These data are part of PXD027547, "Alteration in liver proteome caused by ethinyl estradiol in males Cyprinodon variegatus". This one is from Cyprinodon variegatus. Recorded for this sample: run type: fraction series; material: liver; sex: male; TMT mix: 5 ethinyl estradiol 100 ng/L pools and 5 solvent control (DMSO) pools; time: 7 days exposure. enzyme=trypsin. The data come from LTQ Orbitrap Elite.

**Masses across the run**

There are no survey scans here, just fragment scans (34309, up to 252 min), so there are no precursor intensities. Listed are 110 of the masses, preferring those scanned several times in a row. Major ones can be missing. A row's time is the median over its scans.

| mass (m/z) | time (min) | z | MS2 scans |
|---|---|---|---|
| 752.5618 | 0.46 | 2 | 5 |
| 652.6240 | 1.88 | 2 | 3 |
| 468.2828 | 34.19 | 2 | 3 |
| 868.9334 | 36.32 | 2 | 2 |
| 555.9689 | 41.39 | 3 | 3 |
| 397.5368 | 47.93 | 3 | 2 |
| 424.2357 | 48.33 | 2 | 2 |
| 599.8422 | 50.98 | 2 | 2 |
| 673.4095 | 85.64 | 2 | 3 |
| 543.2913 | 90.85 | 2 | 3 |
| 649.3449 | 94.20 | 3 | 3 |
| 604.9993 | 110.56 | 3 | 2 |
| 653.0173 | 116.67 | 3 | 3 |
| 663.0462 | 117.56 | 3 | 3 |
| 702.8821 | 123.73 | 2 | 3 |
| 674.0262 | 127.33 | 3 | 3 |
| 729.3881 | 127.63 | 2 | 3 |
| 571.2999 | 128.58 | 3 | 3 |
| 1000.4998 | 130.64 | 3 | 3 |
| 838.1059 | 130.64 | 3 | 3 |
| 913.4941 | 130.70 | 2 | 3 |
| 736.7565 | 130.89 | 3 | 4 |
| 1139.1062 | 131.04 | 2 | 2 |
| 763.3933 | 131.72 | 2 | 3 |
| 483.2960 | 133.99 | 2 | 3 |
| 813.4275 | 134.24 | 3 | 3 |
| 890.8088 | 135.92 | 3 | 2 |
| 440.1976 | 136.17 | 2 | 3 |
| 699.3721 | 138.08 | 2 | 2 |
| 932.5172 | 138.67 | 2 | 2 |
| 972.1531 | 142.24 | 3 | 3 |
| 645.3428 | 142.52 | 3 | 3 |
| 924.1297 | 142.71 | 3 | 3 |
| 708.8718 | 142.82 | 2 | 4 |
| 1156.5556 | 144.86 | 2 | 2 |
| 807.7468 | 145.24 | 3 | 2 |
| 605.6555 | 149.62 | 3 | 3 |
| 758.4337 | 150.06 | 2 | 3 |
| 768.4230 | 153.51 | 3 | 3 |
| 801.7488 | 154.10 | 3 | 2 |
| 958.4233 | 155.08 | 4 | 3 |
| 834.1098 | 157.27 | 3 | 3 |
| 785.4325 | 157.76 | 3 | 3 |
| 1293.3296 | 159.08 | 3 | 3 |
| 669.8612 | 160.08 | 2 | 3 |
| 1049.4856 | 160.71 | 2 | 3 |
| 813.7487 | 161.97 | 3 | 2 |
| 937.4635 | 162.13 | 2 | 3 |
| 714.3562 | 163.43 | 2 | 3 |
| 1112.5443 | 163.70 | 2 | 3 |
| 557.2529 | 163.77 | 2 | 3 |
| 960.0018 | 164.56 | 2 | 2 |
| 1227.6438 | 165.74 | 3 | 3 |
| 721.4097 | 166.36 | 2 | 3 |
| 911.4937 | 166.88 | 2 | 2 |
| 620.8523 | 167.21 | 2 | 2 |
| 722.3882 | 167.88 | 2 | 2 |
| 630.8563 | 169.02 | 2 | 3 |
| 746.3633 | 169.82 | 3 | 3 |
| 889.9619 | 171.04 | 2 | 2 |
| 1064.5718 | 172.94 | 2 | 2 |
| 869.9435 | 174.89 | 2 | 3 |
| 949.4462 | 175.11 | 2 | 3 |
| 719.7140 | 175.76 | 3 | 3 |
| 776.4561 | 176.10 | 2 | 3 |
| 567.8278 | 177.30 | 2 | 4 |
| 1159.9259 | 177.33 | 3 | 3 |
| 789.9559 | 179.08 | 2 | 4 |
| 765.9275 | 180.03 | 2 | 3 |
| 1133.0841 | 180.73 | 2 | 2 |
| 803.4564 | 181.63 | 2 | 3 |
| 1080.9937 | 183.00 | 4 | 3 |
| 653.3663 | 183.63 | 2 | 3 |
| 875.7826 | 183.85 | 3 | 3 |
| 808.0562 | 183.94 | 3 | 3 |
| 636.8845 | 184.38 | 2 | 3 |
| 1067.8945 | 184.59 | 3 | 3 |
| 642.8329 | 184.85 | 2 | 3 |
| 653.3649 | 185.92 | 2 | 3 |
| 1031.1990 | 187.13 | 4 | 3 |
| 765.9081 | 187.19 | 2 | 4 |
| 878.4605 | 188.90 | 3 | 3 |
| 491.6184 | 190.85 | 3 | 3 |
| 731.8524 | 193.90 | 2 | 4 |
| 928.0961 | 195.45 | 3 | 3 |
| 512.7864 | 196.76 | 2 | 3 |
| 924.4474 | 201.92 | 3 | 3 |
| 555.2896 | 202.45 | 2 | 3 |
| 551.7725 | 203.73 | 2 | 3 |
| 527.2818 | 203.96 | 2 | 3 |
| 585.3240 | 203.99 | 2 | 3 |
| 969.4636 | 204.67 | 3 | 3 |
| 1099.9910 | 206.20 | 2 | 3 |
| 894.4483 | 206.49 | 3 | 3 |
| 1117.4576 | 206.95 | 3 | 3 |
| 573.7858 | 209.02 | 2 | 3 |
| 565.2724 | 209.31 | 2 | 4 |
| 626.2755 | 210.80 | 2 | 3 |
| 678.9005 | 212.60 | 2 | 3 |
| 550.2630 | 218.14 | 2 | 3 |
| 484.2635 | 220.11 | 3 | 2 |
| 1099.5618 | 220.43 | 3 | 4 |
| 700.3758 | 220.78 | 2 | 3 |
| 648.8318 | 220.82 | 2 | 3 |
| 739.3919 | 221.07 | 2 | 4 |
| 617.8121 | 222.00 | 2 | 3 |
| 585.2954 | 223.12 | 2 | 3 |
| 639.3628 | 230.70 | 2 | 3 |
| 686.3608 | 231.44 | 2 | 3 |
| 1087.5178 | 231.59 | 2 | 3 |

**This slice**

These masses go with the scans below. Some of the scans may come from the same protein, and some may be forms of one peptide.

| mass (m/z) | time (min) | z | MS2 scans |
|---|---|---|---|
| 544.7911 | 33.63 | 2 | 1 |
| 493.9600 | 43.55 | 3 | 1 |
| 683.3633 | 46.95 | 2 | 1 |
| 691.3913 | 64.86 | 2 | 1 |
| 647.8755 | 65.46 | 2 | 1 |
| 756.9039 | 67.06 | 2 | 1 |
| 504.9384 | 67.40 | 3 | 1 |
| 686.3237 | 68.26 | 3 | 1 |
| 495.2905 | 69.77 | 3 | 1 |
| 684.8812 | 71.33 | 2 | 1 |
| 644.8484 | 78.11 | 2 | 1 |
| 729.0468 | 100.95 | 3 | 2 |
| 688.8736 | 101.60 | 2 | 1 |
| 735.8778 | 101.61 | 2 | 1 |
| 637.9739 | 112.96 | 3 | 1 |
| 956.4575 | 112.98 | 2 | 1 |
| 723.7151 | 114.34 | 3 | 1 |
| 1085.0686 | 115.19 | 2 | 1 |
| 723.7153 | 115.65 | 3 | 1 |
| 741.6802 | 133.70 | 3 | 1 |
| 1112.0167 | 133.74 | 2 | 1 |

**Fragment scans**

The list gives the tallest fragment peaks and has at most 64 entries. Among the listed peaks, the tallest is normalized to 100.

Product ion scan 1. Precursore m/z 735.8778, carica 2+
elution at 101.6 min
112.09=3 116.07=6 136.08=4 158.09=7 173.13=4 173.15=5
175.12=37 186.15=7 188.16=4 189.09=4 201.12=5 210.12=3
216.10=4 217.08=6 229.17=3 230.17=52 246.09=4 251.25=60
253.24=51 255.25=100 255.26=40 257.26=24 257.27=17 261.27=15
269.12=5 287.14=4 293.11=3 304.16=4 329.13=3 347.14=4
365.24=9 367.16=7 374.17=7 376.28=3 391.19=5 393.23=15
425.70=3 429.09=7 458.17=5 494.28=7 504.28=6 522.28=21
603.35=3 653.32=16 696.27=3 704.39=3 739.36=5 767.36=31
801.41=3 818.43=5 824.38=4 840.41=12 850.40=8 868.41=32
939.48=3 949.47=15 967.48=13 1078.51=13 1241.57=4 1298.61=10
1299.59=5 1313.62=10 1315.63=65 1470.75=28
Assigned peaks: 175.12 y1+; 304.16 y2+; 391.19 y3+; 504.28 y4+; 603.35 y5+; 704.39 y6+; 818.43 y7+; 949.47 y8+; 1078.51 y9+; 393.23 b1+; 522.28 b2+; 653.32 b3+; 767.36 b4+; 868.41 b5+; 967.48 b6+; 158.09 y1-NH3+; 287.14 y2-NH3+; 374.17 y3-NH3+; 801.41 y7-NH3+; 850.40 b5-H2O+; 365.24 a1+; 494.28 a2+; 739.36 a4+; 840.41 a5+; 939.48 a6+; 1470.75 p+; 329.13 MNT-H2O internal; 347.14 MNT internal; 112.09 immonium R-NH3; 136.08 immonium Y; 230.17 cleaved tag
Sequences that fit:
1. (+229.16)-YEMNTVLSER [0.99]
Protein: Complement C3-like (A0A3Q2EAS2)

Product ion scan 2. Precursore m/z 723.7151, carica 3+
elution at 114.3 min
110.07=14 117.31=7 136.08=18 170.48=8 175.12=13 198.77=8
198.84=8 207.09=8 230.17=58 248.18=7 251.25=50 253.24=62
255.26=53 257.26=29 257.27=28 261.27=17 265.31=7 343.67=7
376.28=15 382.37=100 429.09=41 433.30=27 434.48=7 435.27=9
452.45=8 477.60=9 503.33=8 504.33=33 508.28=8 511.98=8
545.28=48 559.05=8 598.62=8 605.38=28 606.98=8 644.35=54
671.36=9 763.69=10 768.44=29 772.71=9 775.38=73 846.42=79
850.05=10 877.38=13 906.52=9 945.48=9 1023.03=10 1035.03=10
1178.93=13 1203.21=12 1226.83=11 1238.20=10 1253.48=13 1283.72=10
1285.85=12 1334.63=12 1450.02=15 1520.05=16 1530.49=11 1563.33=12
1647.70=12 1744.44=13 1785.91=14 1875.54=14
Assigned peaks: 376.28 y1+; 433.30 y2+; 504.33 y3+; 605.38 y4+; 768.44 y5+; 545.28 b3+; 644.35 b4+; 775.38 b5+; 846.42 b6+; 945.48 b7+; 136.08 immonium Y; 230.17 cleaved tag
Sequences that fit:
1. (+229.16)-EADVMAVDGGQVYTAGK(+229.16) [0.99]
Protein: Serotransferrin (A0A3Q2DRA0)

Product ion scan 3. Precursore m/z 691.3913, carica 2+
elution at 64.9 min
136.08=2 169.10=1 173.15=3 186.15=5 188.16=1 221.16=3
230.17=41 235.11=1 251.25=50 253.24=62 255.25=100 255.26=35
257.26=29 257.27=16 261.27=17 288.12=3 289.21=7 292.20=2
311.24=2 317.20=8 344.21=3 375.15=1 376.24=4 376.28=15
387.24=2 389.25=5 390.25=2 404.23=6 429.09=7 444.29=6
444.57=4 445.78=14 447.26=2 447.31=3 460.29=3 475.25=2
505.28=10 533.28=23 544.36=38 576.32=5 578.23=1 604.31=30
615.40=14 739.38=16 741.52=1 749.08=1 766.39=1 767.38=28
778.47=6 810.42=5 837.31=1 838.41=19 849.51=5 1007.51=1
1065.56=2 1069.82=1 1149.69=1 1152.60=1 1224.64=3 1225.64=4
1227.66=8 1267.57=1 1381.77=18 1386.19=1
Assigned peaks: 376.28 y1+; 447.31 y2+; 544.36 y3+; 615.40 y4+; 778.47 y5+; 849.51 y6+; 317.20 b1+; 404.23 b2+; 533.28 b3+; 604.31 b4+; 767.38 b5+; 838.41 b6+; 289.21 a1+; 376.24 a2+; 505.28 a3+; 576.32 a4+; 739.38 a5+; 810.42 a6+; 1381.77 p+; 288.12 SEA internal; 136.08 immonium Y; 230.17 cleaved tag
Sequences that fit:
1. (+229.16)-SSEAYAPAK(+229.16) [0.99]
Protein: Serotransferrin (A0A3Q2DRA0)

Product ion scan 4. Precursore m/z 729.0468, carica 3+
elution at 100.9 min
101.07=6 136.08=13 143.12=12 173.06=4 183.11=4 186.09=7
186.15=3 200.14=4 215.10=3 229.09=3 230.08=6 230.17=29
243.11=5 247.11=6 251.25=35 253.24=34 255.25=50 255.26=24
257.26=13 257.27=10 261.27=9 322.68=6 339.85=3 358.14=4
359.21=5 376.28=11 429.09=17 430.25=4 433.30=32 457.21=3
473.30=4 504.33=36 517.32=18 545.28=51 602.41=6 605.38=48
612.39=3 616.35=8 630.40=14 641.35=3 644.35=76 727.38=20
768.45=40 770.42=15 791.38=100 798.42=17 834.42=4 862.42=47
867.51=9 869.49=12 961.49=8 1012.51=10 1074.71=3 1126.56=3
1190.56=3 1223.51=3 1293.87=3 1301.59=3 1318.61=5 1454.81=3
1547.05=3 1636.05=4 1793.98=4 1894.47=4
Against scan 2, the neutral mass is about 16.00 Da heavier. Shared peaks include that scan's b3+, b4+, y1+, y2+, y3+, y4+ and y5+. Shifted by that mass: scan 2's b5+ to 791.38, b6+ to 862.42, b7+ to 961.49.
Assigned peaks: 376.28 y1+; 433.30 y2+; 504.33 y3+; 605.38 y4+; 768.45 y5+; 867.51 y6+; 359.21 b1+; 430.25 b2+; 545.28 b3+; 644.35 b4+; 791.38 b5+; 862.42 b6+; 961.49 b7+; 1190.56 b10+; 1318.61 b11+; 727.38 b5-CH4SO+; 798.42 b6-CH4SO+; 1012.51 b8-CH4SO+; 1126.56 b10-CH4SO+; 1301.59 b11-NH3+; 616.35 a4+; 834.42 a6+; 173.06 DG internal; 186.09 GQ internal; 215.10 DV internal; 230.08 DGG internal; 243.11 GGQ internal; 358.14 DGGQ internal; 101.07 immonium Q; 136.08 immonium Y; 230.17 cleaved tag
Sequences that fit:
1. (+229.16)-EADVM(+15.99)AVDGGQVYTAGK(+229.16) [0.99]
Protein: Serotransferrin (A0A3Q2DRA0)

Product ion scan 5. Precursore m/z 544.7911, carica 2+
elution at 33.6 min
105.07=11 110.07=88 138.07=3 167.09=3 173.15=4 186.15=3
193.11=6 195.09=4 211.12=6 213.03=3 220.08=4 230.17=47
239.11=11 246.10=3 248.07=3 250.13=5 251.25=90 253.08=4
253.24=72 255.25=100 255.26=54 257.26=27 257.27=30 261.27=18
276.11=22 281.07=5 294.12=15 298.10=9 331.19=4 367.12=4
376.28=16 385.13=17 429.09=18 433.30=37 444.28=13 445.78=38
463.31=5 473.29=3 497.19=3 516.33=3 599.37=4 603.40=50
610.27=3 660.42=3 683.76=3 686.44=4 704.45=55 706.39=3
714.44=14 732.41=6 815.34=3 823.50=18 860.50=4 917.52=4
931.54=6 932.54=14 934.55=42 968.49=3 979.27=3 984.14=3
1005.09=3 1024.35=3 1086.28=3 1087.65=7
Assigned peaks: 376.28 y1+; 433.30 y2+; 603.40 y4+; 704.45 y5+; 248.07 b2+; 385.13 b3+; 686.44 y5-H2O+; 823.50 y6-H2O+; 367.12 b3-H2O+; 220.08 a2+; 110.07 immonium H; 230.17 cleaved tag
Sequences that fit:
1. SC(+57.02)HTGLGK(+229.16) [0.98]
Protein: Serotransferrin (A0A3Q2DRA0)

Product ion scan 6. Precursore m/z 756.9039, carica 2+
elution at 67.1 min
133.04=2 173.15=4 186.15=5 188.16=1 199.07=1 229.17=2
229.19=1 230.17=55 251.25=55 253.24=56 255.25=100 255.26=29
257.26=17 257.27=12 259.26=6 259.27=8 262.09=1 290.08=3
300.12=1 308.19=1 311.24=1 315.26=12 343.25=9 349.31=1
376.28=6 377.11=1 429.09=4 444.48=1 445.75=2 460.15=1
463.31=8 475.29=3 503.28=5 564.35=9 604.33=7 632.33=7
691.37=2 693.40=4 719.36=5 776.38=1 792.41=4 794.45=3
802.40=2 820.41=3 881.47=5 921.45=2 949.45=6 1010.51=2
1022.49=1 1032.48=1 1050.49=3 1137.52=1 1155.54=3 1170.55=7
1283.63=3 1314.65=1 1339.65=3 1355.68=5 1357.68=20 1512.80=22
Assigned peaks: 376.28 y1+; 463.31 y2+; 564.35 y3+; 693.40 y4+; 794.45 y5+; 881.47 y6+; 1010.51 y7+; 1170.55 y8+; 343.25 b1+; 503.28 b2+; 632.33 b3+; 719.36 b4+; 820.41 b5+; 949.45 b6+; 1050.49 b7+; 1137.52 b8+; 802.40 b5-H2O+; 1032.48 b7-H2O+; 315.26 a1+; 475.29 a2+; 604.33 a3+; 691.37 a4+; 792.41 a5+; 921.45 a6+; 1512.80 p+; 377.11 C(+57.02)ES internal; 133.04 immonium C(cam); 230.17 cleaved tag
Sequences that fit:
1. (+229.16)-IC(+57.02)ESTETSK(+229.16) [0.99]
Protein: Complement C3-like (A0A3Q2EAS2)

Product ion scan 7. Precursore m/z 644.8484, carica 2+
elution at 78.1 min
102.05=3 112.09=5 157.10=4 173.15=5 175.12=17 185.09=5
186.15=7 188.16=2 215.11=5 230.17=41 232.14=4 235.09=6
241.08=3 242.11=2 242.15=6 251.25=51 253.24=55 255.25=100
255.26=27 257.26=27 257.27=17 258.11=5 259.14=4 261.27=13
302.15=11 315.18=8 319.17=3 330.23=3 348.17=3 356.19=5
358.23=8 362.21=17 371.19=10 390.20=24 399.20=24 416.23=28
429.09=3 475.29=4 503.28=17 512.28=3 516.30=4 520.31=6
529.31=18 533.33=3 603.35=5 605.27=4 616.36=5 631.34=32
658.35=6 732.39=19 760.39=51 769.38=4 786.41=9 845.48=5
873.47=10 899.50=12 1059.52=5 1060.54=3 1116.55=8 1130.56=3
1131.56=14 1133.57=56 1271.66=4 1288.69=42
Assigned peaks: 175.12 y1+; 232.14 y2+; 319.17 y3+; 416.23 y4+; 529.31 y5+; 658.35 y6+; 786.41 y7+; 899.50 y8+; 390.20 b1+; 503.28 b2+; 631.34 b3+; 760.39 b4+; 873.47 b5+; 215.11 y2-NH3+; 302.15 y3-NH3+; 399.20 y4-NH3+; 512.28 y5-NH3+; 769.38 y7-NH3+; 362.21 a1+; 475.29 a2+; 603.35 a3+; 732.39 a4+; 845.48 a5+; 1288.69 p+; 242.11 PSG internal; 371.19 LQE internal; 102.05 immonium E; 112.09 immonium R-NH3; 230.17 cleaved tag
Sequences that fit:
1. (+229.16)-C(+57.02)LQEIPSGR [0.99]
Protein: Serotransferrin (A0A3Q2DRA0)

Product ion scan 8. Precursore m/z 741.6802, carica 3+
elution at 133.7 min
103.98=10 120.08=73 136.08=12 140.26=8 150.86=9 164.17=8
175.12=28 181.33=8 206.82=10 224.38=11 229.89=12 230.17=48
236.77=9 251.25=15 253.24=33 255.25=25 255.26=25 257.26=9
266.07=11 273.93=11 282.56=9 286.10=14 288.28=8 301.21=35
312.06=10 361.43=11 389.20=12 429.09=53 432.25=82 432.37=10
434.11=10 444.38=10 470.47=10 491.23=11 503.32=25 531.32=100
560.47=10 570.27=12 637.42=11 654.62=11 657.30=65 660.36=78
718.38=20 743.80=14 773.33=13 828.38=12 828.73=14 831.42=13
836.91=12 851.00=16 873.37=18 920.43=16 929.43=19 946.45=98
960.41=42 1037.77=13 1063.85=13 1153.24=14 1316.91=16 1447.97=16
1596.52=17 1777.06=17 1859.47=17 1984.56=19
Assigned peaks: 175.12 y1+; 570.27 y4+; 657.30 y5+; 873.37 y7+; 960.41 y8+; 301.21 b1+; 432.25 b2+; 531.32 b3+; 660.36 b4+; 831.42 b6+; 946.45 b7+; 389.20 y3-H2O+; 773.33 y14-H2O++; 929.43 b7-NH3+; 503.32 a3+; 120.08 immonium F; 136.08 immonium Y; 230.17 cleaved tag
Sequences that fit:
1. (+229.16)-AMVEGNDFGLSTDSYTMR [0.99]
Protein: Complement C3-like (A0A3Q2EAS2)

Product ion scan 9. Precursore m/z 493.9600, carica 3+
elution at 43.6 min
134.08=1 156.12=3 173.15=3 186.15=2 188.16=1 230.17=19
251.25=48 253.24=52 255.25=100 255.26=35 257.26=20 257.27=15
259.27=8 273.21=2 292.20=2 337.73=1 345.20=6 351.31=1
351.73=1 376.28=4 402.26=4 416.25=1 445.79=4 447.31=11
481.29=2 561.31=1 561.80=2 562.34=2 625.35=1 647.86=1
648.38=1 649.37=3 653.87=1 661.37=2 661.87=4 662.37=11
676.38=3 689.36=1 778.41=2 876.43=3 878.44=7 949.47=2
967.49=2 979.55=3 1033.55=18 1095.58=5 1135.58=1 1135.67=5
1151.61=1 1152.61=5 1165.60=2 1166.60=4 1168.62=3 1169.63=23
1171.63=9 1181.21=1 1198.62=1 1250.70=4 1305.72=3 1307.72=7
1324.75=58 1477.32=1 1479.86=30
Assigned peaks: 376.28 y1+; 447.31 y2+; 562.34 y3+; 649.37 y4+; 778.41 y5+; 1135.67 y6+; 345.20 b1+; 351.73 b2++; 416.25 b3++; 1033.55 b5+; 1479.86 p+; 230.17 cleaved tag
Sequences that fit:
1. (+229.16)-DK(+229.16)ESDAK(+229.16) [0.90]
Protein: Complement C3-like (A0A3Q2EAS2)

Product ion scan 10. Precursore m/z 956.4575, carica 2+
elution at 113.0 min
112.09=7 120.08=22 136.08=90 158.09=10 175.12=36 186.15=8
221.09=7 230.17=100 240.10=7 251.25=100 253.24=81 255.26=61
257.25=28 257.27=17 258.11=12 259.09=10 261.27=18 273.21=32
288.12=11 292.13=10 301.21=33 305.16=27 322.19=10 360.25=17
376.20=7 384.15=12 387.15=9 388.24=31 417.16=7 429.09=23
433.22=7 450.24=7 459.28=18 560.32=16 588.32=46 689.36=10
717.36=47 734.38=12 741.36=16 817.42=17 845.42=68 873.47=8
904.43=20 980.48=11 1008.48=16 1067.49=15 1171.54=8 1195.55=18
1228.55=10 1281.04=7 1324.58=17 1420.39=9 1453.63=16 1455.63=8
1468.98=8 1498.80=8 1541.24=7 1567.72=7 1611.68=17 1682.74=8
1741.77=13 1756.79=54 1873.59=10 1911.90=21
Assigned peaks: 175.12 y1+; 322.19 y2+; 450.24 y4+; 741.36 y7+; 904.43 y8+; 1067.49 y9+; 1195.55 y10+; 1324.58 y11+; 1453.63 y12+; 1611.68 y14+; 301.21 b1+; 388.24 b2+; 459.28 b3+; 588.32 b4+; 717.36 b5+; 845.42 b6+; 1008.48 b7+; 1171.54 b8+; 1228.55 b9+; 158.09 y1-NH3+; 305.16 y2-NH3+; 376.20 y3-NH3+; 433.22 y4-NH3+; 273.21 a1+; 360.25 a2+; 560.32 a4+; 689.36 a5+; 817.42 a6+; 980.48 a7+; 1911.90 p+; 221.09 YG internal; 240.10 EQ-H2O internal; 258.11 EQ internal; 259.09 EE internal; 288.12 SAE internal; 292.13 QY internal; 384.15 YYG internal; 387.15 EEQ internal; 417.16 SAEE internal; 112.09 immonium R-NH3; 120.08 immonium F; 136.08 immonium Y; 230.17 cleaved tag
Sequences that fit:
1. (+229.16)-ASAEEQYYGYAGAFR [0.99]
Protein: Serotransferrin (A0A3Q2DRA0)

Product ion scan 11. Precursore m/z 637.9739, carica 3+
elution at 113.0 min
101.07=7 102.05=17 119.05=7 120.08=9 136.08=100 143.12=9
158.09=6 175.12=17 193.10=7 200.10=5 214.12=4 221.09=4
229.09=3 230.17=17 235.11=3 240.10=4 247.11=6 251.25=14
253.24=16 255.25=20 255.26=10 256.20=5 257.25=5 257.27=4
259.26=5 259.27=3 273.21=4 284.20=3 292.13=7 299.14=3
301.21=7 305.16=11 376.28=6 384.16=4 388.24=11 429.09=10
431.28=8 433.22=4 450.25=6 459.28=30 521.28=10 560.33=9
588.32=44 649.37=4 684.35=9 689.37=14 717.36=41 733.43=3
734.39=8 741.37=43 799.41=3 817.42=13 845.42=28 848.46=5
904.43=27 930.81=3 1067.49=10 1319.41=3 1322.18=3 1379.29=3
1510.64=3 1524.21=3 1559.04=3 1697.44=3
Same neutral mass as scan 10, at another charge and at about the same time. Shared peaks include scan 10's b4+, b5+, b6+, y1+, y4+, y7+, y8+ and y9+.
Assigned peaks: 175.12 y1+; 450.25 y4+; 521.28 y5+; 684.35 y6+; 741.37 y7+; 904.43 y8+; 1067.49 y9+; 301.21 b1+; 388.24 b2+; 459.28 b3+; 588.32 b4+; 717.36 b5+; 845.42 b6+; 158.09 y1-NH3+; 305.16 y2-NH3+; 433.22 y4-NH3+; 273.21 a1+; 431.28 a3+; 560.33 a4+; 689.37 a5+; 817.42 a6+; 193.10 YG-CO internal; 200.10 AGA internal; 221.09 YG internal; 235.11 YA internal; 292.13 QY internal; 384.16 YYG internal; 101.07 immonium Q; 102.05 immonium E; 120.08 immonium F; 136.08 immonium Y; 230.17 cleaved tag
Sequences that fit:
1. (+229.16)-ASAEEQYYGYAGAFR [0.99]
Protein: Serotransferrin (A0A3Q2DRA0)

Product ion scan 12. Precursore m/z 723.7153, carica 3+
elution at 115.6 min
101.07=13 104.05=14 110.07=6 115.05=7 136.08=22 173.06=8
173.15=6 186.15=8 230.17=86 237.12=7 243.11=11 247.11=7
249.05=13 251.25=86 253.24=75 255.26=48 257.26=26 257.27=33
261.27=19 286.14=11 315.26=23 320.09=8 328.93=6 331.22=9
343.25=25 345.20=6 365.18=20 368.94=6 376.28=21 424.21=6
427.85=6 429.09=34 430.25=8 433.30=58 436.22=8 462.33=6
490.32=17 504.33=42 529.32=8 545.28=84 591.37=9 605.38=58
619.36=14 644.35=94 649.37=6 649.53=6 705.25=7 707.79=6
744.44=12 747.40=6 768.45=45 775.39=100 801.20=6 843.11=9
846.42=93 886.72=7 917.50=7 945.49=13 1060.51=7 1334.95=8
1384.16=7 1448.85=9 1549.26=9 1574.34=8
Same precursor as scan 2. Shared peaks include scan 2's b5+, b6+, b7+, y1+, y2+, y3+, y4+ and y5+.
Assigned peaks: 376.28 y1+; 433.30 y2+; 504.33 y3+; 605.38 y4+; 768.45 y5+; 430.25 b2+; 545.28 b3+; 644.35 b4+; 775.39 b5+; 846.42 b6+; 945.49 b7+; 1060.51 b8+; 331.22 a1+; 917.50 a7+; 115.05 GG internal; 173.06 DG internal; 243.11 GGQ internal; 286.14 ADV internal; 101.07 immonium Q; 104.05 immonium M; 136.08 immonium Y; 230.17 cleaved tag
Sequences that fit:
1. (+229.16)-EADVMAVDGGQVYTAGK(+229.16) [0.99]
Protein: Serotransferrin (A0A3Q2DRA0)

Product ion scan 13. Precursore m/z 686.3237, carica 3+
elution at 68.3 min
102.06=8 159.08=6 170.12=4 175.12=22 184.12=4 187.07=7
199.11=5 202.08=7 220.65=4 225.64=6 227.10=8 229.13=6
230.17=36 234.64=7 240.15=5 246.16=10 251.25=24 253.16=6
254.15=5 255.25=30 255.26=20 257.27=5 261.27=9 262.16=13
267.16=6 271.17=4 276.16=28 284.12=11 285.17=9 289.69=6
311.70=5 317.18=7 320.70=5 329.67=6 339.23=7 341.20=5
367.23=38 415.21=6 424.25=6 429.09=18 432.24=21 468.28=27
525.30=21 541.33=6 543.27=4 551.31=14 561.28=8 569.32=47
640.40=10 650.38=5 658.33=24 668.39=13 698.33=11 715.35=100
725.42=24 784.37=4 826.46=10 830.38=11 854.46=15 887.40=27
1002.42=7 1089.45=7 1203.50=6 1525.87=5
Assigned peaks: 175.12 y1+; 246.16 y2+; 432.24 y3+; 561.28 y4+; 658.33 y5+; 329.67 y5++; 715.35 y6+; 830.38 y7+; 887.40 y8+; 1002.42 y9+; 1089.45 y10+; 1203.50 y11+; 367.23 b1+; 184.12 b1++; 468.28 b2+; 234.64 b2++; 569.32 b3+; 285.17 b3++; 668.39 b4+; 725.42 b5+; 854.46 b6+; 229.13 y2-NH3+; 415.21 y3-NH3+; 543.27 y4-H2O+; 698.33 y6-NH3+; 225.64 b2-H2O++; 551.31 b3-H2O+; 276.16 b3-H2O++; 650.38 b4-H2O+; 339.23 a1+; 541.33 a3+; 640.40 a4+; 826.46 a6+; 159.08 GE-CO internal; 187.07 GE internal; 199.11 PE-CO internal; 202.08 NS internal; 227.10 PE internal; 284.12 GPE internal; 102.06 immonium E; 230.17 cleaved tag
Sequences that fit:
1. (+229.16)-HTTVGENSDGN(+0.98)GPEWAR [0.99]
Protein: Serotransferrin (A0A3Q2DRA0)

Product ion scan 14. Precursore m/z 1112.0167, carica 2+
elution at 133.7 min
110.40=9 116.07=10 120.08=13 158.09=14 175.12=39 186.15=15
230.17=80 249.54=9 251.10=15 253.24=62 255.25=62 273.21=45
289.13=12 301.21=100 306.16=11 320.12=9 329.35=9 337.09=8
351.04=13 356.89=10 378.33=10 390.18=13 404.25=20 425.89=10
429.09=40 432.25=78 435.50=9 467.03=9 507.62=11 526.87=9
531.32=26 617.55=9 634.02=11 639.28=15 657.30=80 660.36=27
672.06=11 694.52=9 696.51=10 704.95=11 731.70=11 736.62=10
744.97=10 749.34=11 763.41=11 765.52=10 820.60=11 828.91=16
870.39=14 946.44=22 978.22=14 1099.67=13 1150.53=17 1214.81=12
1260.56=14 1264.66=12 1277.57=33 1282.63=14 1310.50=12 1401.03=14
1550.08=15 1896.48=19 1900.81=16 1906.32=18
Same neutral mass as scan 8, in a different charge state and at about the same time. Recurring here: that scan's b1+, b2+, b3+, b4+, b7+, y1+ and y5+.
Assigned peaks: 175.12 y1+; 306.16 y2+; 657.30 y5+; 1277.57 y11+; 301.21 b1+; 432.25 b2+; 531.32 b3+; 660.36 b4+; 946.44 b7+; 1150.53 b9+; 158.09 y1-NH3+; 289.13 y2-NH3+; 390.18 y3-NH3+; 1260.56 y11-NH3+; 273.21 a1+; 404.25 a2+; 251.10 SY internal; 320.12 DFG internal; 120.08 immonium F; 230.17 cleaved tag
Sequences that fit:
1. (+229.16)-AMVEGNDFGLSTDSYTMR [0.99]
Protein: Complement C3-like (A0A3Q2EAS2)

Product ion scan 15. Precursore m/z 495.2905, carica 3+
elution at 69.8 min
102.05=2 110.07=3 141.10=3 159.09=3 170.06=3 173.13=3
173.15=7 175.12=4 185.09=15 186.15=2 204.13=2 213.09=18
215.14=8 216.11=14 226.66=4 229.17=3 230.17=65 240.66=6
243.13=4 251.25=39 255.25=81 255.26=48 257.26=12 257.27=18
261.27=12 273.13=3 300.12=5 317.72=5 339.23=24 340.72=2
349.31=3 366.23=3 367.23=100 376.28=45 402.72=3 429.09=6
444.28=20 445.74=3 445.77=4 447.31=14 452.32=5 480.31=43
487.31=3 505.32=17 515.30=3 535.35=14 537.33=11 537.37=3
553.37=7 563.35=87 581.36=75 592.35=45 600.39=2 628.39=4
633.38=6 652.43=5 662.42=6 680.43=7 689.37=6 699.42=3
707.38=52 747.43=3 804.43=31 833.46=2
Assigned peaks: 376.28 y1+; 505.32 y2+; 592.35 y3+; 707.38 y4+; 804.43 y5+; 402.72 y5++; 367.23 b1+; 480.31 b2+; 240.66 b2++; 581.36 b3+; 680.43 b4+; 340.72 b4++; 487.31 y2-H2O+; 689.37 y4-H2O+; 563.35 b3-H2O+; 662.42 b4-H2O+; 339.23 a1+; 452.32 a2+; 553.37 a3+; 652.43 a4+; 185.09 PD-CO internal; 213.09 PD internal; 215.14 LT internal; 300.12 PDS internal; 102.05 immonium E; 110.07 immonium H; 230.17 cleaved tag
Sequences that fit:
1. (+229.16)-HLTVPDSEK(+229.16) [0.99]
Protein: Serotransferrin (A0A3Q2DRA0)

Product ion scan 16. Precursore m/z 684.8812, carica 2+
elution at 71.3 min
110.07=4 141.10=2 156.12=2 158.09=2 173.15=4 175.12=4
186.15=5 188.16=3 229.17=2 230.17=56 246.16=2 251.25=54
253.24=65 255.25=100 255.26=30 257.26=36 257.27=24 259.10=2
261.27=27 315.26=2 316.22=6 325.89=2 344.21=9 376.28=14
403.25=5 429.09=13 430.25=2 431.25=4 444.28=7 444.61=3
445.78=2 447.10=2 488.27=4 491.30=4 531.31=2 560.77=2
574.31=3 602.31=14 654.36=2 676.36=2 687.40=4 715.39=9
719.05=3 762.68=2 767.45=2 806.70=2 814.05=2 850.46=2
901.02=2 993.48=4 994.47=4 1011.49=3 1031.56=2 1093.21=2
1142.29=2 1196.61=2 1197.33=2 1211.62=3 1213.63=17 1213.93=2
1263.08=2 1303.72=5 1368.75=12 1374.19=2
Assigned peaks: 376.28 y1+; 491.30 y2+; 654.36 y3+; 767.45 y4+; 344.21 b1+; 431.25 b2+; 488.27 b3+; 602.31 b4+; 715.39 b5+; 993.48 b7+; 316.22 a1+; 403.25 a2+; 574.31 a4+; 687.40 a5+; 676.36 p-NH3++; 1368.75 p+; 230.17 cleaved tag
Sequences that fit:
1. (+229.16)-NSGNLYDK(+229.16) [0.90]
Protein: Dolichyl-diphosphooligosaccharide--protein glycosyltransferase subunit STT3B (A0A3Q2G7D5)

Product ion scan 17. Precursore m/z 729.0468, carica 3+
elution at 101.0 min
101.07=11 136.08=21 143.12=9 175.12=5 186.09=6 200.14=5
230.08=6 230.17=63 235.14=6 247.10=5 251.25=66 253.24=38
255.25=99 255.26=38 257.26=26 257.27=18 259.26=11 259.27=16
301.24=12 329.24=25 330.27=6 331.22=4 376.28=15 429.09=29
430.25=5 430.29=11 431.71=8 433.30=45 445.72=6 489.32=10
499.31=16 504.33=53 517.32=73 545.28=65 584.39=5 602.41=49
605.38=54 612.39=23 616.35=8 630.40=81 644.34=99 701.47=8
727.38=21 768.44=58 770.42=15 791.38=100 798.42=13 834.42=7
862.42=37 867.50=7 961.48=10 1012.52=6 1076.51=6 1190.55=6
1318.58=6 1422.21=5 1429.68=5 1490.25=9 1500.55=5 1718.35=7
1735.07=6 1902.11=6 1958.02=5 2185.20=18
The same precursor as scan 4 and at about the same time. Shared peaks include scan 4's b6+, b7+, b10+, y1+, y2+, y3+, y4+ and y5+.
Assigned peaks: 376.28 y1+; 433.30 y2+; 504.33 y3+; 605.38 y4+; 768.44 y5+; 430.25 b2+; 545.28 b3+; 644.34 b4+; 791.38 b5+; 862.42 b6+; 961.48 b7+; 1076.51 b8+; 1190.55 b10+; 727.38 b5-CH4SO+; 798.42 b6-CH4SO+; 1012.52 b8-CH4SO+; 331.22 a1+; 616.35 a4+; 834.42 a6+; 230.08 DGG internal; 101.07 immonium Q; 136.08 immonium Y; 230.17 cleaved tag
Sequences that fit:
1. (+229.16)-EADVM(+15.99)AVDGGQVYTAGK(+229.16) [0.99]
Protein: Serotransferrin (A0A3Q2DRA0)

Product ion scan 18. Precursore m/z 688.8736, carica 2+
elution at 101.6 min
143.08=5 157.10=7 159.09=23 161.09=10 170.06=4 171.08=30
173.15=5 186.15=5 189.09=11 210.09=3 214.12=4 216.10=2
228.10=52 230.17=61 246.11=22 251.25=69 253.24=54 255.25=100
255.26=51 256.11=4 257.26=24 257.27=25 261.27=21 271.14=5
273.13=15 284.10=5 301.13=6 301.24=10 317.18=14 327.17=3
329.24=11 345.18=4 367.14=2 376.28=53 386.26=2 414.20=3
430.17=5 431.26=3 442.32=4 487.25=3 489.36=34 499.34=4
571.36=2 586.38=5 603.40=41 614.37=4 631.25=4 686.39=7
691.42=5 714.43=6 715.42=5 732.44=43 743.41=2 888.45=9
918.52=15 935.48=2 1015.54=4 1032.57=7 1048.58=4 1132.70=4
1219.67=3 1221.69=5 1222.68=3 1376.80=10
Assigned peaks: 376.28 y1+; 489.36 y2+; 603.40 y3+; 732.44 y4+; 918.52 y5+; 1032.57 y6+; 189.09 b2+; 246.11 b3+; 345.18 b4+; 586.38 y3-NH3+; 714.43 y4-H2O+; 715.42 y4-NH3+; 1015.54 y6-NH3+; 171.08 b2-H2O+; 228.10 b3-H2O+; 327.17 b4-H2O+; 161.09 a2+; 317.18 a4+; 271.14 GVN internal; 430.17 NWE internal; 159.09 immonium W; 230.17 cleaved tag
Sequences that fit:
1. TSGVNWENLK(+229.16) [0.99]
Protein: Serotransferrin (A0A3Q2DRA0)

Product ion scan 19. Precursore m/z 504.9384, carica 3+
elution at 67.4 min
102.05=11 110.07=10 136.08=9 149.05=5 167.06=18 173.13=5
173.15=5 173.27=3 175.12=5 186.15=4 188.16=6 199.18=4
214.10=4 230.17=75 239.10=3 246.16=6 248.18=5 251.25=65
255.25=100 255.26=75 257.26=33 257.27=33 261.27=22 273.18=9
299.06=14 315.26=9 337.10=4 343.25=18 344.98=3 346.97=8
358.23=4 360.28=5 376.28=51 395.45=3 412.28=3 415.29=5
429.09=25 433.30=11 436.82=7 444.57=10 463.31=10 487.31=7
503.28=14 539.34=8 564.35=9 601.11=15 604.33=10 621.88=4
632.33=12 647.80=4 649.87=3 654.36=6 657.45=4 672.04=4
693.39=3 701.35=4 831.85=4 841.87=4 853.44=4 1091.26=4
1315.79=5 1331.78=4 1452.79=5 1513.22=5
Same neutral mass as scan 6, at another charge and at about the same time. Shared peaks include scan 6's b1+, b2+, b3+, y1+, y2+, y3+ and y4+.
Assigned peaks: 376.28 y1+; 463.31 y2+; 564.35 y3+; 693.39 y4+; 343.25 b1+; 503.28 b2+; 632.33 b3+; 701.35 b4-H2O+; 315.26 a1+; 604.33 a3+; 102.05 immonium E; 230.17 cleaved tag
Sequences that fit:
1. (+229.16)-IC(+57.02)ESTETSK(+229.16) [0.99]
Protein: Complement C3-like (A0A3Q2EAS2)

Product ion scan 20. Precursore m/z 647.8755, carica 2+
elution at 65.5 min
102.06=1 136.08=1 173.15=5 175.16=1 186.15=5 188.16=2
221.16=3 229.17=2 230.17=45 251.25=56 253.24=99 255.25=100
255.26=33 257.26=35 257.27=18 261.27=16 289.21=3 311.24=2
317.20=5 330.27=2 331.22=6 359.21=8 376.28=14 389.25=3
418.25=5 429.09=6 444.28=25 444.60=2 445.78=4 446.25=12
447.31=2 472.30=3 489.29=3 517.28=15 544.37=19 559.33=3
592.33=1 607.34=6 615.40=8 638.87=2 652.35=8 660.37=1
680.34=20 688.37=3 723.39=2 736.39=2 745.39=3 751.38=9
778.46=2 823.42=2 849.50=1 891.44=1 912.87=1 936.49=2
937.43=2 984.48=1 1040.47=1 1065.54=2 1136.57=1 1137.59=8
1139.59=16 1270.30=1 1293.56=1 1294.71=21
Relative to scan 3, the neutral mass is about 87.03 Da lighter. Shared peaks include scan 3's b1+, y1+, y2+, y3+, y4+, y5+ and y6+. Moved by the same mass: scan 3's b3+ to 446.25 (b2+ here), b4+ to 517.28 (b3+ here), b5+ to 680.34 (b4+ here), b6+ to 751.38 (b5+ here).
Assigned peaks: 376.28 y1+; 447.31 y2+; 544.37 y3+; 615.40 y4+; 778.46 y5+; 849.50 y6+; 317.20 b1+; 446.25 b2+; 517.28 b3+; 680.34 b4+; 751.38 b5+; 289.21 a1+; 418.25 a2+; 489.29 a3+; 652.35 a4+; 723.39 a5+; 638.87 p-H2O++; 102.06 immonium E; 136.08 immonium Y; 230.17 cleaved tag
Sequences that fit:
1. (+229.16)-SEAYAPAK(+229.16) [0.99]
Protein: Serotransferrin (A0A3Q2DRA0)

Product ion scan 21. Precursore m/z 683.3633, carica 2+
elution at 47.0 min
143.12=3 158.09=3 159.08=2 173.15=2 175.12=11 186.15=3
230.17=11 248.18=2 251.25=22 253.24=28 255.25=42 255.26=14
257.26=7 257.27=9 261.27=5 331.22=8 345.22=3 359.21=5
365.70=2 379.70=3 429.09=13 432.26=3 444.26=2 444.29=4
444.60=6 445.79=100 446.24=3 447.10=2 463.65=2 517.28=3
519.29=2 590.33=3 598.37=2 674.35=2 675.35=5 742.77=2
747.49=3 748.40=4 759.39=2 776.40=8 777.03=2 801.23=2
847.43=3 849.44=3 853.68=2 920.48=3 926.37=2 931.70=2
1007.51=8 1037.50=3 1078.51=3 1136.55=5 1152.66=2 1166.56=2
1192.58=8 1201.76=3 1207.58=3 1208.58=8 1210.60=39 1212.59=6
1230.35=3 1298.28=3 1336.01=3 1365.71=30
Assigned peaks: 175.12 y1+; 345.22 y3+; 432.26 y4+; 519.29 y5+; 590.33 y6+; 748.40 y8+; 849.44 y9+; 920.48 y10+; 1007.51 y11+; 359.21 b1+; 446.24 b2+; 517.28 b3+; 675.35 b5+; 776.40 b6+; 847.43 b7+; 1078.51 b10+; 158.09 y1-NH3+; 365.70 y8-H2O++; 331.22 a1+; 674.35 p-H2O++; 1365.71 p+; 230.17 cleaved tag
Sequences that fit:
1. (+229.16)-ESATGTASSGIR [0.99]
Protein: Serotransferrin (A0A3Q2DRA0)

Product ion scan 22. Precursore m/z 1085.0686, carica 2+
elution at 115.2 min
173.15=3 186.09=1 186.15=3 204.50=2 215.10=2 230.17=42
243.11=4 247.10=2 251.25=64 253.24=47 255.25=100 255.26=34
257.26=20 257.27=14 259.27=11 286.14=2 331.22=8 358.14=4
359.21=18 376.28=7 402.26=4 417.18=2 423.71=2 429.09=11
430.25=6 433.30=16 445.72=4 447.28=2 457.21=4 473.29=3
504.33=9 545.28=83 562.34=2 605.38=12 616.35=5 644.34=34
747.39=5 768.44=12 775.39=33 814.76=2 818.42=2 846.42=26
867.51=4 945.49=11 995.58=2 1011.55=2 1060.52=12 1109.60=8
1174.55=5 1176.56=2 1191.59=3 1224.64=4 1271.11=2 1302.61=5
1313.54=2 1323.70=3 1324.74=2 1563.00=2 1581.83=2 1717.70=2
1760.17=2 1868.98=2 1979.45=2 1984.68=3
Same neutral mass as scan 2, at another charge. Shared peaks include that scan's b5+, b6+, b7+, y1+, y2+, y3+, y4+ and y5+.
Assigned peaks: 376.28 y1+; 433.30 y2+; 504.33 y3+; 605.38 y4+; 768.44 y5+; 867.51 y6+; 995.58 y7+; 1109.60 y9+; 1224.64 y10+; 1323.70 y11+; 359.21 b1+; 430.25 b2+; 545.28 b3+; 644.34 b4+; 775.39 b5+; 846.42 b6+; 945.49 b7+; 1060.52 b8+; 1174.55 b10+; 1302.61 b11+; 331.22 a1+; 402.26 a2+; 616.35 a4+; 747.39 a5+; 818.42 a6+; 186.09 GQ internal; 215.10 DV internal; 243.11 GGQ internal; 286.14 ADV internal; 358.14 DGGQ internal; 417.18 ADVM internal; 230.17 cleaved tag
Sequences that fit:
1. (+229.16)-EADVMAVDGGQVYTAGK(+229.16) [0.99]
Protein: Serotransferrin (A0A3Q2DRA0)

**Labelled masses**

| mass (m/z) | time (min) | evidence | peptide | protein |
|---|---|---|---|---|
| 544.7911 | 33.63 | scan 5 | SC(+57.02)HTGLGK(+229.16) | Serotransferrin (A0A3Q2DRA0) |
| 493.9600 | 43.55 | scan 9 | (+229.16)-DK(+229.16)ESDAK(+229.16) | Complement C3-like (A0A3Q2EAS2) |
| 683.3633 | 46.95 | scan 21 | (+229.16)-ESATGTASSGIR | Serotransferrin (A0A3Q2DRA0) |
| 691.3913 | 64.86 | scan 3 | (+229.16)-SSEAYAPAK(+229.16) | Serotransferrin (A0A3Q2DRA0) |
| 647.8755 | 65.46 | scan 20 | (+229.16)-SEAYAPAK(+229.16) | Serotransferrin (A0A3Q2DRA0) |
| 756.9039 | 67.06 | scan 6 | (+229.16)-IC(+57.02)ESTETSK(+229.16) | Complement C3-like (A0A3Q2EAS2) |
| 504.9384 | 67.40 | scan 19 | (+229.16)-IC(+57.02)ESTETSK(+229.16) | Complement C3-like (A0A3Q2EAS2) |
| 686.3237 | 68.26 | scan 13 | (+229.16)-HTTVGENSDGN(+0.98)GPEWAR | Serotransferrin (A0A3Q2DRA0) |
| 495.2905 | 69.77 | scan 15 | (+229.16)-HLTVPDSEK(+229.16) | Serotransferrin (A0A3Q2DRA0) |
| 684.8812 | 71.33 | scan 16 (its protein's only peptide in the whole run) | (+229.16)-NSGNLYDK(+229.16) | Dolichyl-diphosphooligosaccharide--protein glycosyltransferase subunit STT3B (A0A3Q2G7D5) (rests on one peptide) |
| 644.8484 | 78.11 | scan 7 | (+229.16)-C(+57.02)LQEIPSGR | Serotransferrin (A0A3Q2DRA0) |
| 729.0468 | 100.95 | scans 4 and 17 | (+229.16)-EADVM(+15.99)AVDGGQVYTAGK(+229.16) | Serotransferrin (A0A3Q2DRA0) |
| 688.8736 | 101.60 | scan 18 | TSGVNWENLK(+229.16) | Serotransferrin (A0A3Q2DRA0) |
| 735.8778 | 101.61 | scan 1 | (+229.16)-YEMNTVLSER | Complement C3-like (A0A3Q2EAS2) |
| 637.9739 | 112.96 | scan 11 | (+229.16)-ASAEEQYYGYAGAFR | Serotransferrin (A0A3Q2DRA0) |
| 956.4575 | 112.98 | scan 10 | (+229.16)-ASAEEQYYGYAGAFR | Serotransferrin (A0A3Q2DRA0) |
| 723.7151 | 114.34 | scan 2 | (+229.16)-EADVMAVDGGQVYTAGK(+229.16) | Serotransferrin (A0A3Q2DRA0) |
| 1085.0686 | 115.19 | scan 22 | (+229.16)-EADVMAVDGGQVYTAGK(+229.16) | Serotransferrin (A0A3Q2DRA0) |
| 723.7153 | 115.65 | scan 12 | (+229.16)-EADVMAVDGGQVYTAGK(+229.16) | Serotransferrin (A0A3Q2DRA0) |
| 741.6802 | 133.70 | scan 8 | (+229.16)-AMVEGNDFGLSTDSYTMR | Complement C3-like (A0A3Q2EAS2) |
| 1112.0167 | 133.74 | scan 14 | (+229.16)-AMVEGNDFGLSTDSYTMR | Complement C3-like (A0A3Q2EAS2) |

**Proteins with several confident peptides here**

- Scans 1, 6, 8, 9, 14 and 19: 4 peptides of Complement C3-like (A0A3Q2EAS2). These scans cover residues 1378-1384, 1417-1426, 1519-1527 and 1534-1551 of its 1653 residues.
- Scans 2, 3, 4, 5, 7, 10, 11, 12, 13, 15, 17, 18, 20, 21 and 22: 10 peptides of Serotransferrin (A0A3Q2DRA0). These scans cover residues 125-132, 219-227, 284-292, 330-341, 387-403, 438-447, 515-529, 543-559 and 642-650 of its 689 residues.